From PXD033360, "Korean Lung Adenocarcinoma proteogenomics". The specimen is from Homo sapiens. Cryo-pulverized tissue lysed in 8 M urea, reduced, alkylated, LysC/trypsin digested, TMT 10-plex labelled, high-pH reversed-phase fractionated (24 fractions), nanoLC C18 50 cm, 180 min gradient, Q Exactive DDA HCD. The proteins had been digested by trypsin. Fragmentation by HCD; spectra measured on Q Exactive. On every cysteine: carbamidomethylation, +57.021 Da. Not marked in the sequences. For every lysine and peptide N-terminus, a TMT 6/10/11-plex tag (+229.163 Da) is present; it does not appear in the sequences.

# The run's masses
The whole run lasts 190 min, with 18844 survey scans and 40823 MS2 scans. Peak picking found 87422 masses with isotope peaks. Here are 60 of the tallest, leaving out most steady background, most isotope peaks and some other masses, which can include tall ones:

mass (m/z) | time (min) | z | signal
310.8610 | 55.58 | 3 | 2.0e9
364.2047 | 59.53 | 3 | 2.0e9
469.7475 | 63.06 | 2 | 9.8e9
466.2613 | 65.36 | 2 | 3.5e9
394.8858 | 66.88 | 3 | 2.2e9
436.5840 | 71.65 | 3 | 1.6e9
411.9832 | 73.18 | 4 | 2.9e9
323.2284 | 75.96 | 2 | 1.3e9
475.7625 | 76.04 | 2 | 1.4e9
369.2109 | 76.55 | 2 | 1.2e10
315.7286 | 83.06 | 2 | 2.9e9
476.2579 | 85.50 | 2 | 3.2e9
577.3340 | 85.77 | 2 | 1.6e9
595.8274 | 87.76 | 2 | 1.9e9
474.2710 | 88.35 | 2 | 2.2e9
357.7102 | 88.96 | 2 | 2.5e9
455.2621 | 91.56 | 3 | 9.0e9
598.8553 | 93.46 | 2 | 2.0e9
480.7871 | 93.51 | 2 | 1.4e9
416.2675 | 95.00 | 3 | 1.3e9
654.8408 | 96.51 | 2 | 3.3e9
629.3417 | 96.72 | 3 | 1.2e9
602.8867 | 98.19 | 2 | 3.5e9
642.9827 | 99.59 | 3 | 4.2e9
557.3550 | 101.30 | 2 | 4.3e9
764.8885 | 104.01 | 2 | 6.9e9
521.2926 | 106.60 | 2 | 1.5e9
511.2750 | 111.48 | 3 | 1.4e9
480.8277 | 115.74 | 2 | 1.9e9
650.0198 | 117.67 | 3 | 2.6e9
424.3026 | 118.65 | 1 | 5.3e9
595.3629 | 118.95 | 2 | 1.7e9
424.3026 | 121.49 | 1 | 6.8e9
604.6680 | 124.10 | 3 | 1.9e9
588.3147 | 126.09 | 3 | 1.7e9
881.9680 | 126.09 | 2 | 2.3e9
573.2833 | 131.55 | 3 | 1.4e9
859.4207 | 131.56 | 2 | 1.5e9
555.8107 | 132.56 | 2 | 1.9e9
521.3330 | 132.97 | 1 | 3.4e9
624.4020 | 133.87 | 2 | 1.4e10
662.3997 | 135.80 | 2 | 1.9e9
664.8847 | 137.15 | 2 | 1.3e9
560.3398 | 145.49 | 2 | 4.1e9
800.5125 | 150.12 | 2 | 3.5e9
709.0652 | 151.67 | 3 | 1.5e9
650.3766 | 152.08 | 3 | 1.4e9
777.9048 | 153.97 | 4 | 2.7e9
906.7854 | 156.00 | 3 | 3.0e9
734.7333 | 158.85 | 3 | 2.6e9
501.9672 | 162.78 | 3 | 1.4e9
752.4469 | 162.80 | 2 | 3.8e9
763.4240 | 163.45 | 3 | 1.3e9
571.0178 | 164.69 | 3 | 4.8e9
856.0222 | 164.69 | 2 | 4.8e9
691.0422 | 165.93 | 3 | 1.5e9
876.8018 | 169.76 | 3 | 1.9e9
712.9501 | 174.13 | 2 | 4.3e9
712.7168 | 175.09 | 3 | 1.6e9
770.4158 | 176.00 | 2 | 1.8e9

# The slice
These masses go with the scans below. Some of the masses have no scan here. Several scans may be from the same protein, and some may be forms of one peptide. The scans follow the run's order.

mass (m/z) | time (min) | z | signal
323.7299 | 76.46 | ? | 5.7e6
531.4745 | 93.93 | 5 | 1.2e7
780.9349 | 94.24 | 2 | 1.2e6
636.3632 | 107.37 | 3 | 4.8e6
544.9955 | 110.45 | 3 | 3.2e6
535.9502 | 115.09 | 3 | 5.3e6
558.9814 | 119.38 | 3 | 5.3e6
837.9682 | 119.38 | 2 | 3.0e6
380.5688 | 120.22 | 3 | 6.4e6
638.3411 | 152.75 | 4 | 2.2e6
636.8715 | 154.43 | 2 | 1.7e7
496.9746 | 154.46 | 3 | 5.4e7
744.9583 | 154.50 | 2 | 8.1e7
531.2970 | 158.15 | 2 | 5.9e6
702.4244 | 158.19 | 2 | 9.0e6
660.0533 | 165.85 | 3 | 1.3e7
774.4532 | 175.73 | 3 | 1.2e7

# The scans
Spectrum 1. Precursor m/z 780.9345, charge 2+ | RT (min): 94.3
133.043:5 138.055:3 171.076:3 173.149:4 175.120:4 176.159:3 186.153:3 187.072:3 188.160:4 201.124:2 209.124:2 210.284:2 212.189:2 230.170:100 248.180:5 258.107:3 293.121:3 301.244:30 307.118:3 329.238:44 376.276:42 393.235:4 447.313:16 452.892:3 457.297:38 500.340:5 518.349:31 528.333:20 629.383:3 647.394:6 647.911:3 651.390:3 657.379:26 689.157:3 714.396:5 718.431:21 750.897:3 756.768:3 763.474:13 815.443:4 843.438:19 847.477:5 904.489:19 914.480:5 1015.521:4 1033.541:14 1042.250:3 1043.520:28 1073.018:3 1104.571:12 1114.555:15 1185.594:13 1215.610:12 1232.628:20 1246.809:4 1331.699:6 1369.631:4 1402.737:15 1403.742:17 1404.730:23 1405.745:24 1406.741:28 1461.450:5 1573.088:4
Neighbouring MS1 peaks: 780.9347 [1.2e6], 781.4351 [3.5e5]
ID: VQAEGEAEAAK [confident, 99%]
From: Prohibitin-2 (PHB2, Q99623)
Explained peaks: 230.170 = whole tag, 329.238 = b1, 376.276 = y1, 457.297 = b2, 518.349 = y3, 301.244 = a1, 1043.520 = b8, 657.379 = b4, 718.431 = y5, 528.333 = b3, 1232.628 = y10, 843.438 = b6, 904.489 = y7, 447.313 = y2, 1114.555 = b9, 1033.541 = y8, 1185.594 = b10, 1215.610 = y10-NH3, 1104.571 = y9, 647.394 = y4, 914.480 = b7, 714.396 = b5, 847.477 = y6, 500.340 = a3, 1015.521 = y8-H2O, 815.443 = a6, 629.383 = y4-H2O, 187.072 = internal EG, 258.107 = internal AEG

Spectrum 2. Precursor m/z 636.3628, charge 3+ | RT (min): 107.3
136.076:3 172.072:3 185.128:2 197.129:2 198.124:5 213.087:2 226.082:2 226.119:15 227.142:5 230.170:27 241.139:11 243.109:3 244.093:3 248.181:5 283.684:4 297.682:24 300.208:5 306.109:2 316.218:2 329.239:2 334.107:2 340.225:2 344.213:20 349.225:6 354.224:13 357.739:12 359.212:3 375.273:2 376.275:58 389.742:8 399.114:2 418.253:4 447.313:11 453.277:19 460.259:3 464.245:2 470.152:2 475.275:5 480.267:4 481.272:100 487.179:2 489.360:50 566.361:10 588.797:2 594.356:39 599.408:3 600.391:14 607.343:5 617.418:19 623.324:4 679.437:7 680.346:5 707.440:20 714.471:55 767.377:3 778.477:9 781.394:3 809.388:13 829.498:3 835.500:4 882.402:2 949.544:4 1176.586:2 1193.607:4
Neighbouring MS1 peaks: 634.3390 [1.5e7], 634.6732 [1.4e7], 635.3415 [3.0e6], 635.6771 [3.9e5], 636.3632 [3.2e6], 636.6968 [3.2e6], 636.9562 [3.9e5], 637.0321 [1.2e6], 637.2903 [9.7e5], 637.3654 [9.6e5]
ID: NHILAGNEDPQLK [confident, 99%]
From: GATOR2 complex protein MIOS (MIOS, Q9NXC5)
Explained peaks: 481.272 = b2, 376.275 = y1, 714.471 = y4, 489.360 = y2, 594.356 = b3, 230.170 = whole tag, 297.682 = b3(2+), 344.213 = b1, 707.440 = b4, 617.418 = y3, 453.277 = a2, 226.119 = internal PQ, 600.391 = y3-NH3, 354.224 = b4(2+), 357.739 = y4(2+), 241.139 = b2(2+), 566.361 = a3, 778.477 = b5, 389.742 = b5(2+), 349.225 = y4-NH3(2+), 198.124 = internal PQ-CO, 475.275 = b7(2+), 1193.607 = b9, 835.500 = b6, 418.253 = b6(2+), 949.544 = b7, 172.072 = internal GN, 829.498 = y5, 244.093 = internal NE, 599.408 = y3-H2O, 243.109 = internal AGN, 464.245 = b2-NH3, 185.128 = internal LA, 316.218 = a1, 588.797 = b9-NH3(2+), 226.082 = internal NE-H2O, 213.087 = internal DP, 1176.586 = b9-NH3
Looks chimeric with: ETYGEM(ox)ADCCAK, 3+, precursor 636.96. Ions: 447.313 = y2, 460.259 = b2, 607.343 = y3, 623.324 = b3, 680.346 = b4, 767.377 = y4, 809.388 = b5, 882.402 = y5

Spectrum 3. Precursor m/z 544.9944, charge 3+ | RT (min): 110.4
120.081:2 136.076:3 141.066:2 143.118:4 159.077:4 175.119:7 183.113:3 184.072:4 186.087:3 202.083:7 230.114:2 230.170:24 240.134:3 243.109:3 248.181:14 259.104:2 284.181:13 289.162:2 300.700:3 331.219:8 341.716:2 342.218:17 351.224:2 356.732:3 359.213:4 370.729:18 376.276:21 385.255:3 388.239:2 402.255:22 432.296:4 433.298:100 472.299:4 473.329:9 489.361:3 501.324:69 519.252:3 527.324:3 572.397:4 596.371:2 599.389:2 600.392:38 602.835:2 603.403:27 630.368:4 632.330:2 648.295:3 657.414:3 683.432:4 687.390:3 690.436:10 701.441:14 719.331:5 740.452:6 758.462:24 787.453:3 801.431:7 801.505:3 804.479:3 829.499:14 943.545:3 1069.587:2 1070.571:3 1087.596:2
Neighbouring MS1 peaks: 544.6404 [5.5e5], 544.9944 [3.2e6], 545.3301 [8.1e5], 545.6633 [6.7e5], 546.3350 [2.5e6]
ID: TAVVTGANSGIGK [confident, 99%]
From: Dehydrogenase/reductase SDR family member 13 (DHRS13, Q6UX07)
Explained peaks: 433.298 = y2, 501.324 = b3, 600.392 = b4, 603.403 = y4, 230.170 = whole tag, 758.462 = b6, 402.255 = b2, 376.276 = y1, 829.499 = b7, 701.441 = b5, 690.436 = y5, 473.329 = a3, 331.219 = b1, 202.083 = internal NS, 740.452 = b6-H2O, 184.072 = internal NS-H2O, 572.397 = a4, 683.432 = b5-H2O, 159.077 = internal TG, 801.505 = a7, 943.545 = b8, 804.479 = y6, 1070.571 = b10-NH3, 186.087 = internal AN, 243.109 = internal GAN, 787.453 = y6-NH3, 230.114 = internal TGA, 1087.596 = b10, 1069.587 = b10-H2O, 259.104 = internal NSG, 141.066 = internal TG-H2O

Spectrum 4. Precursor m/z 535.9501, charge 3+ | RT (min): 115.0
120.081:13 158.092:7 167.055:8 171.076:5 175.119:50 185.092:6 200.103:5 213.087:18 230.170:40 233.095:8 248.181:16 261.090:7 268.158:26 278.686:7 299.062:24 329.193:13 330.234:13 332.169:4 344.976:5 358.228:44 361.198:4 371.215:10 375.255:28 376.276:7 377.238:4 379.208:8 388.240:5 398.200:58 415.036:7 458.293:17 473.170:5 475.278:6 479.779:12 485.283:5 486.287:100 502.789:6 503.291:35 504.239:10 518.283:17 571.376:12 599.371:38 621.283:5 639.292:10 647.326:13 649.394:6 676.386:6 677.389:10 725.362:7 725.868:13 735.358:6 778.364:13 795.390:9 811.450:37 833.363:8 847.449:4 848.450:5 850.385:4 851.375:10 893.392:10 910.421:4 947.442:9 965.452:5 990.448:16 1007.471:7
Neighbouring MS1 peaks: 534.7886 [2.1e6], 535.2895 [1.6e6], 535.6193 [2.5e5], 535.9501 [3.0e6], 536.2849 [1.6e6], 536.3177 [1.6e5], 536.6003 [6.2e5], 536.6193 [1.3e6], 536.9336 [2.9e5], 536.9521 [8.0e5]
ID: QQLPDMEFGRR [confident, 99%]
From: Peptidylprolyl isomerase domain and WD repeat-containing protein 1 (PPWD1, Q96BP3)
Explained peaks: 486.287 = b2, 398.200 = y6(2+), 175.119 = y1, 358.228 = b1, 230.170 = whole tag, 599.371 = b3, 811.450 = b5, 268.158 = y4(2+), 213.087 = internal PD, 518.283 = y4-NH3, 458.293 = a2, 990.448 = y8-NH3, 330.234 = a1, 120.081 = imm(F), 647.326 = y5-NH3, 778.364 = y6-NH3, 571.376 = a3, 893.392 = y7-NH3, 504.239 = y8(2+), 371.215 = y3-NH3, 795.390 = y6, 233.095 = internal ME-CO, 158.092 = y1-NH3, 1007.471 = y8, 261.090 = internal ME, 185.092 = internal PD-CO, 473.170 = internal PDME, 388.240 = y3, 361.198 = internal FGR, 910.421 = y7

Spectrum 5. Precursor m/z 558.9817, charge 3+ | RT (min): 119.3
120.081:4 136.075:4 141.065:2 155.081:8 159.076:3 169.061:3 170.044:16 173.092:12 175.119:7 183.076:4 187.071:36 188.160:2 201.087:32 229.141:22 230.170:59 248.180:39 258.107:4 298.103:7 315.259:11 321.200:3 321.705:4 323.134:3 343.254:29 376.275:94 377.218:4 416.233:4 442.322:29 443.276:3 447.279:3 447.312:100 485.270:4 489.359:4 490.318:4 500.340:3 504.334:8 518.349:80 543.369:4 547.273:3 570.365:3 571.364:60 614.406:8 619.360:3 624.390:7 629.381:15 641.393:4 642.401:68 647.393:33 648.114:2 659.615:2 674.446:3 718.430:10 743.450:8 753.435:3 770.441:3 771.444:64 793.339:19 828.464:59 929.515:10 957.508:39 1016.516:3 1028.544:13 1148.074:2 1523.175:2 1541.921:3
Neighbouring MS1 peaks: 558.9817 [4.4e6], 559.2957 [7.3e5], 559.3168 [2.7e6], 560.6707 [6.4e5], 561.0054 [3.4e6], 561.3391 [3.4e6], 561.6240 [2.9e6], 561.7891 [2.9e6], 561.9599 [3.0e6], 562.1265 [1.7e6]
Compared with scan 1, this peptide measures about 114.07 Da heavier. Shared peaks include that scan's y1, y2, y3, y4 and y5. Moved by the same mass: scan 1's b2 to 571.364 (b3 here), b3 to 642.401 (b4 here), b4 to 771.444 (b5 here), b5 to 828.464 (b6 here), b6 to 957.508 (b7 here).
ID: IVQ(deam)AEGEAEAAK [confident, 99%]
From: Prohibitin-2 (PHB2, Q99623)
Explained peaks: 447.312 = y2, 376.275 = y1, 518.349 = y3, 642.401 = b4, 771.444 = b5, 571.364 = b3, 230.170 = whole tag, 828.464 = b6, 957.508 = b7, 187.071 = internal EG, 647.393 = y4, 201.087 = internal Q(deam)A, 442.322 = b2, 343.254 = b1, 629.381 = y4-H2O, 1028.544 = b8, 173.092 = internal Q(deam)A-CO, 315.259 = a1, 929.515 = a7, 718.430 = y5, 614.406 = a4, 743.450 = a5, 624.390 = b4-H2O, 543.369 = a3, 258.107 = internal AEG, 159.076 = internal EG-CO, 169.061 = internal EG-H2O, 1016.516 = y8-NH3, 753.435 = b5-H2O, 500.340 = y3-H2O

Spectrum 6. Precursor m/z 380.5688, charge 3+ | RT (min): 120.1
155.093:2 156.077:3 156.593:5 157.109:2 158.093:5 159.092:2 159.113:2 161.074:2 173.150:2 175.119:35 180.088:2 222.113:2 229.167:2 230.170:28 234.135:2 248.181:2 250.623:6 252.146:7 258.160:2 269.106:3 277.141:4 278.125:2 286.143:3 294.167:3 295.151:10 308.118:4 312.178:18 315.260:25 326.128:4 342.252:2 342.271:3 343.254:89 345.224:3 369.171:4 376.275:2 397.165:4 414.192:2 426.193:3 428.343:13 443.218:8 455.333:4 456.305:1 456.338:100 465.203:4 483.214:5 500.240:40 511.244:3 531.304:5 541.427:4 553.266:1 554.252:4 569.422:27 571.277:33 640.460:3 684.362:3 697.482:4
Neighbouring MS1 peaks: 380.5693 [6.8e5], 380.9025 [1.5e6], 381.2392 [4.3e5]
ID: LLLAGMHR [confident, 99%]
From: GATOR2 complex protein MIOS (MIOS, Q9NXC5)
Explained peaks: 456.338 = b2, 343.254 = b1, 500.240 = y4, 175.119 = y1, 571.277 = y5, 230.170 = whole tag, 569.422 = b3, 315.260 = a1, 312.178 = y2, 428.343 = a2, 295.151 = y2-NH3, 443.218 = y3, 250.623 = y4(2+), 156.593 = y2(2+), 483.214 = y4-NH3, 158.093 = y1-NH3, 697.482 = b5, 554.252 = y5-NH3, 541.427 = a3, 326.128 = internal GMH, 397.165 = internal AGMH, 269.106 = internal MH, 684.362 = y6, 640.460 = b4, 286.143 = y5(2+), 426.193 = y3-NH3, 294.167 = y2-H2O, 222.113 = y3(2+), 157.109 = y1-H2O

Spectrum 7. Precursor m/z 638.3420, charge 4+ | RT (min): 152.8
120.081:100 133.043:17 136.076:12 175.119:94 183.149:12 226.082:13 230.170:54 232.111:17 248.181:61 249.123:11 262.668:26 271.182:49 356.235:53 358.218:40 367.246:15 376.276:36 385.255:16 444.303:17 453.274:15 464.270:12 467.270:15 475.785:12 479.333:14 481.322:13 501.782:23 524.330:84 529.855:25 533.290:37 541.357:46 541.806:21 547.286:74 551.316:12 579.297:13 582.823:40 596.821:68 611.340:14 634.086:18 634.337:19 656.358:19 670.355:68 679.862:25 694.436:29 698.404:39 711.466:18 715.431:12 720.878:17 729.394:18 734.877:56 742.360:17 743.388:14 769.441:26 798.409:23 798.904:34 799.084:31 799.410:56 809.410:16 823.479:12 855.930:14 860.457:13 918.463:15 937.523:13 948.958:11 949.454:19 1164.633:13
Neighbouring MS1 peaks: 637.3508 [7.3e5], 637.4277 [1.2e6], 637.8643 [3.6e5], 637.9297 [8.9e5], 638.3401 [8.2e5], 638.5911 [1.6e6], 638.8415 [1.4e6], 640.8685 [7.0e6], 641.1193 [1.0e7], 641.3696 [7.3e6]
ID: TIRDAFCVFEQNQ(deam)GLPLRR [confident, 98%]
From: Amine oxidase [copper-containing] 3 (AOC3, Q16853)
Explained peaks: 120.081 = imm(F), 175.119 = y1, 524.330 = y4-NH3, 547.286 = b7(2+), 596.821 = b8(2+), 670.355 = b9(2+), 734.877 = b10(2+), 799.410 = b11(2+) iso1, 230.170 = whole tag, 356.235 = y6(2+), 271.182 = y4(2+), 541.357 = y4, 358.218 = b4(2+), 698.404 = b4-NH3, 533.290 = y9-NH3(2+), 798.904 = b11(2+), 694.436 = y6-NH3, 262.668 = y4-NH3(2+), 769.441 = b5-NH3, 679.862 = y11(2+), 541.806 = y9(2+), 634.337 = precursor-NH3(4+) iso1, 949.454 = b14(2+) iso1, 729.394 = y12(2+), 711.466 = y6, 634.086 = precursor-NH3(4+), 133.043 = imm(C(cam)), 720.878 = y12-NH3(2+), 444.303 = b2, 809.410 = y13(2+), 467.270 = b6(2+), 367.246 = internal PLR, 918.463 = y15(2+), 855.930 = b12(2+), 937.523 = y8-NH3, 823.479 = y7-NH3, 715.431 = b4, 948.958 = b14(2+)

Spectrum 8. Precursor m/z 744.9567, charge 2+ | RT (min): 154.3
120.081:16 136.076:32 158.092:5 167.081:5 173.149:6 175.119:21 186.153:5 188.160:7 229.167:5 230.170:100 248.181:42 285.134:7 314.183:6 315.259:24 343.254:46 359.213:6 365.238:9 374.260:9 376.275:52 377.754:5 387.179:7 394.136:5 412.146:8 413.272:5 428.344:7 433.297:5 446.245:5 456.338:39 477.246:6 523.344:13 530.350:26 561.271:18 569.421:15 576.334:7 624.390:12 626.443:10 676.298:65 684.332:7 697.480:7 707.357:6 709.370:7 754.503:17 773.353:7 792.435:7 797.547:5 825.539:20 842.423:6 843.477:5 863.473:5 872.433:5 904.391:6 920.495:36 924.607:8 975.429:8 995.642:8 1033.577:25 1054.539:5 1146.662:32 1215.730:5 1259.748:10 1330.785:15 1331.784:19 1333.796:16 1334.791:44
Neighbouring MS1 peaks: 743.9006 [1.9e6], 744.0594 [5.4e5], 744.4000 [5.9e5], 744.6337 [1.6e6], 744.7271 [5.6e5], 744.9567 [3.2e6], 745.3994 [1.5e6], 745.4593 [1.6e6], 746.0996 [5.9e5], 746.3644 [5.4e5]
ID: LLLGAGAVAYGVR [confident, 99%]
From: Prohibitin-2 (PHB2, Q99623)
Explained peaks: 230.170 = whole tag, 343.254 = b1, 456.338 = b2, 920.495 = y10, 1146.662 = y12, 136.076 = imm(Y), 1033.577 = y11, 315.259 = a1, 175.119 = y1, 825.539 = b7, 754.503 = b6, 569.421 = b3, 626.443 = b4, 924.607 = b8, 995.642 = b9, 792.435 = y8, 697.480 = b5, 428.344 = a2, 477.246 = y4-NH3, 314.183 = y3-NH3, 863.473 = y9, 797.547 = a7, 1215.730 = b11, 158.092 = y1-NH3

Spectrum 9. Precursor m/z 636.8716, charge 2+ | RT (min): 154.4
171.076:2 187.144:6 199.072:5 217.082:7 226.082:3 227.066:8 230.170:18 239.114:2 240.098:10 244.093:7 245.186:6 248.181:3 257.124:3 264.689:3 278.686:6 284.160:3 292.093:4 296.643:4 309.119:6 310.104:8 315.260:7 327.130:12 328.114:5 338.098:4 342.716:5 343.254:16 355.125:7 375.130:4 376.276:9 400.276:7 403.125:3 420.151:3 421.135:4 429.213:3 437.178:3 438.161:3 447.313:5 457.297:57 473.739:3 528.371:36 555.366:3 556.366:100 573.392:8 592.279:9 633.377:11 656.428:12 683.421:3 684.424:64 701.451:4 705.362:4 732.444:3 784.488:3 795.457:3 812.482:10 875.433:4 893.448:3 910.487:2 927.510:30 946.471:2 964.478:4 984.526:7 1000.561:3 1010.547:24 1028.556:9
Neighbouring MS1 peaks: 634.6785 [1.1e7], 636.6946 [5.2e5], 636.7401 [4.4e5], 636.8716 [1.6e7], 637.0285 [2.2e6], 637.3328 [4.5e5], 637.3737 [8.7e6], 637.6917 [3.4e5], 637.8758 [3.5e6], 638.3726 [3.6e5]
ID: IGGVQQDTIL [confident, 99%]
From: Prohibitin-2 (PHB2, Q99623)
Explained peaks: 556.366 = b4, 684.424 = b5, 457.297 = b3, 528.371 = a4, 927.510 = b7, 1010.547 = b8-H2O, 230.170 = whole tag, 343.254 = b1, 656.428 = a5, 812.482 = b6, 1028.556 = b8, 400.276 = b2, 244.093 = internal QD, 217.082 = internal DT, 315.260 = a1, 245.186 = y2, 199.072 = internal DT-H2O, 784.488 = a6, 795.457 = b6-NH3, 257.124 = internal QQ, 1000.561 = a8, 910.487 = b7-NH3

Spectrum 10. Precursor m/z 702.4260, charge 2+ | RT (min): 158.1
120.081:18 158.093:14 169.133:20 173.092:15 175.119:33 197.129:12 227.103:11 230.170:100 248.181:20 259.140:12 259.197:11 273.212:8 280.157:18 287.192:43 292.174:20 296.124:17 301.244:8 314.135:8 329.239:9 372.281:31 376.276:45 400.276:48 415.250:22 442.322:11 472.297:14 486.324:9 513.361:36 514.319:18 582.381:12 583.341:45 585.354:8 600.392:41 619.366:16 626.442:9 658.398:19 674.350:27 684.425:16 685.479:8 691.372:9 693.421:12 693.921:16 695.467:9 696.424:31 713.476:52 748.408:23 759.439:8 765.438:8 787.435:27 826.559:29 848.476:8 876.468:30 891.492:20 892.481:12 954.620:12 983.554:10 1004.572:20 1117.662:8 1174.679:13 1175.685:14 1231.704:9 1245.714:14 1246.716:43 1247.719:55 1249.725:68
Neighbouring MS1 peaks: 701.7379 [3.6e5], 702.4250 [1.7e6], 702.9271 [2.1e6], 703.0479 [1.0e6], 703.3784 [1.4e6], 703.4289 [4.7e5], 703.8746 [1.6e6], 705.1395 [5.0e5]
ID: GILSLIQSSTR [confident, 99%]
From: Mitochondrial fission factor (MFF, Q9GZY8)
Explained peaks: 230.170 = whole tag, 713.476 = b5, 400.276 = b2, 287.192 = b1, 600.392 = b4, 513.361 = b3, 175.119 = y1, 372.281 = a2, 826.559 = b6, 674.350 = y6-NH3, 787.435 = y7-NH3, 1004.572 = y9, 891.492 = y8, 693.921 = precursor-H2O(2+) iso1, 158.093 = y1-NH3, 693.421 = precursor-H2O(2+), 582.381 = b4-H2O, 259.140 = y2-NH3, 954.620 = b7, 259.197 = a1, 691.372 = y6, 695.467 = b5-H2O, 1117.662 = y10, 685.479 = a5

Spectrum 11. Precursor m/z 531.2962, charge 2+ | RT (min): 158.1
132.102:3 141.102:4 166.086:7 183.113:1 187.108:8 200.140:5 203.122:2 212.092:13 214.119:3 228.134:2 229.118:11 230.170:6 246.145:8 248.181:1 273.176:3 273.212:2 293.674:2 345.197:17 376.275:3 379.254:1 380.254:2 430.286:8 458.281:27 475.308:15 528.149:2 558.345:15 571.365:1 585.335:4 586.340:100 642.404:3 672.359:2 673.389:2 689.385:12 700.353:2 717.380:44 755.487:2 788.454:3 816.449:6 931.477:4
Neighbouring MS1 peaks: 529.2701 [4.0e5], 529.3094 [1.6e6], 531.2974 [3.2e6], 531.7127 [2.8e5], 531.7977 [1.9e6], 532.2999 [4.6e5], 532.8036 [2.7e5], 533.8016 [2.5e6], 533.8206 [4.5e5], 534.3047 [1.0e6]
ID: DLQMVNI [confident, 99%]
From: Prohibitin-2 (PHB2, Q99623)
Explained peaks: 586.340 = b3, 717.380 = b4, 458.281 = b2, 345.197 = b1, 558.345 = a3, 689.385 = a4, 229.118 = y2-NH3, 246.145 = y2, 430.286 = a2, 230.170 = whole tag, 816.449 = b5, 132.102 = y1, 788.454 = a5, 214.119 = internal VN, 700.353 = b4-NH3, 228.134 = y2-H2O

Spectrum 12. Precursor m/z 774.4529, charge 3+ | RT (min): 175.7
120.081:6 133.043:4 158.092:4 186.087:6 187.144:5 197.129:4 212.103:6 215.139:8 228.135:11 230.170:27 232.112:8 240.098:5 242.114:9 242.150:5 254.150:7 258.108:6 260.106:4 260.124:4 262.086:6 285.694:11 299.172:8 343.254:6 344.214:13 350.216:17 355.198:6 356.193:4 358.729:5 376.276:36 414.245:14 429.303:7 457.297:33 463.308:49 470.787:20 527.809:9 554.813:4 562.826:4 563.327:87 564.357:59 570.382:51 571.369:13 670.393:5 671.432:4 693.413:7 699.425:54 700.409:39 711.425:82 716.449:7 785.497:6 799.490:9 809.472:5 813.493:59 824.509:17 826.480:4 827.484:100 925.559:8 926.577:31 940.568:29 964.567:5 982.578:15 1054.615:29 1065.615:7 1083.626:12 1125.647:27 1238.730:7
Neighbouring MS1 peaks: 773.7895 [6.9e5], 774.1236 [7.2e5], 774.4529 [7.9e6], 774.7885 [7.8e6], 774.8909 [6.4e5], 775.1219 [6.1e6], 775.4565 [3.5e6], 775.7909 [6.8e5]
ID: NILEQINALTGTLFTSK [confident, 99%]
From: Elongation factor-like GTPase 1 (EFL1, Q7Z2Z2)
Explained peaks: 827.484 = b5, 711.425 = y4, 564.357 = y3, 699.425 = b4, 570.382 = b3, 463.308 = y2, 376.276 = y1, 457.297 = b2, 1054.615 = b7, 940.568 = b6, 1125.647 = b8, 230.170 = whole tag, 824.509 = y5, 982.578 = y7, 344.214 = b1, 1083.626 = y8, 228.135 = internal IN, 242.114 = internal TGT-H2O, 799.490 = a5, 215.139 = internal LT, 925.559 = y6, 299.172 = internal INA, 429.303 = a2, 1238.730 = b9, 1065.615 = y8-H2O, 693.413 = y4-H2O, 120.081 = imm(F), 258.108 = internal EQ, 186.087 = internal NA, 964.567 = y7-H2O, 242.150 = internal QI, 809.472 = b5-H2O, 240.098 = internal EQ-H2O, 187.144 = internal LT-CO, 356.193 = internal QIN, 671.432 = a4, 260.124 = internal TGT, 158.092 = internal NA-CO, 197.129 = internal LT-H2O

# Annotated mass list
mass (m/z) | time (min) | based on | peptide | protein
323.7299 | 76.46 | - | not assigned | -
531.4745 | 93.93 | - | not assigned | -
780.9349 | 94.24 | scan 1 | VQAEGEAEAAK | PHB2
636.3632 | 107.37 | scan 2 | NHILAGNEDPQLK | MIOS
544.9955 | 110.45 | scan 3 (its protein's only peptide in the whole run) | TAVVTGANSGIGK | DHRS13 (rests on one peptide)
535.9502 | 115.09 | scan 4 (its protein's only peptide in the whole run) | QQLPDMEFGRR | PPWD1 (rests on one peptide)
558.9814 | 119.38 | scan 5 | IVQ(deam)AEGEAEAAK | PHB2
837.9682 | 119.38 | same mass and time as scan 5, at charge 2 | IVQ(deam)AEGEAEAAK | PHB2
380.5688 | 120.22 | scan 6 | LLLAGMHR | MIOS
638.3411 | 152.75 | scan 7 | TIRDAFCVFEQNQ(deam)GLPLRR | AOC3
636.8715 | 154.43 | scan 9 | IGGVQQDTIL | PHB2
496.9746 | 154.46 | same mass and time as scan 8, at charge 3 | LLLGAGAVAYGVR | PHB2
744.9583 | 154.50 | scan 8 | LLLGAGAVAYGVR | PHB2
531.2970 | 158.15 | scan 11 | DLQMVNI | PHB2
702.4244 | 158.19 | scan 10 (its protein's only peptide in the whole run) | GILSLIQSSTR | MFF (rests on one peptide)
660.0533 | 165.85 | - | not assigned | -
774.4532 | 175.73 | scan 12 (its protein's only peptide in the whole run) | NILEQINALTGTLFTSK | EFL1 (rests on one peptide)

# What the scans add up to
- Scans 1, 5, 8, 9 and 11: 5 peptides of Prohibitin-2 (PHB2, Q99623). These scans cover residues 25-37, 55-64, 98-104 and 225-236 of its 299 residues.
- Scans 2 and 6: 2 peptides of GATOR2 complex protein MIOS (MIOS, Q9NXC5). These scans cover residues 199-206 and 412-424 of its 875 residues.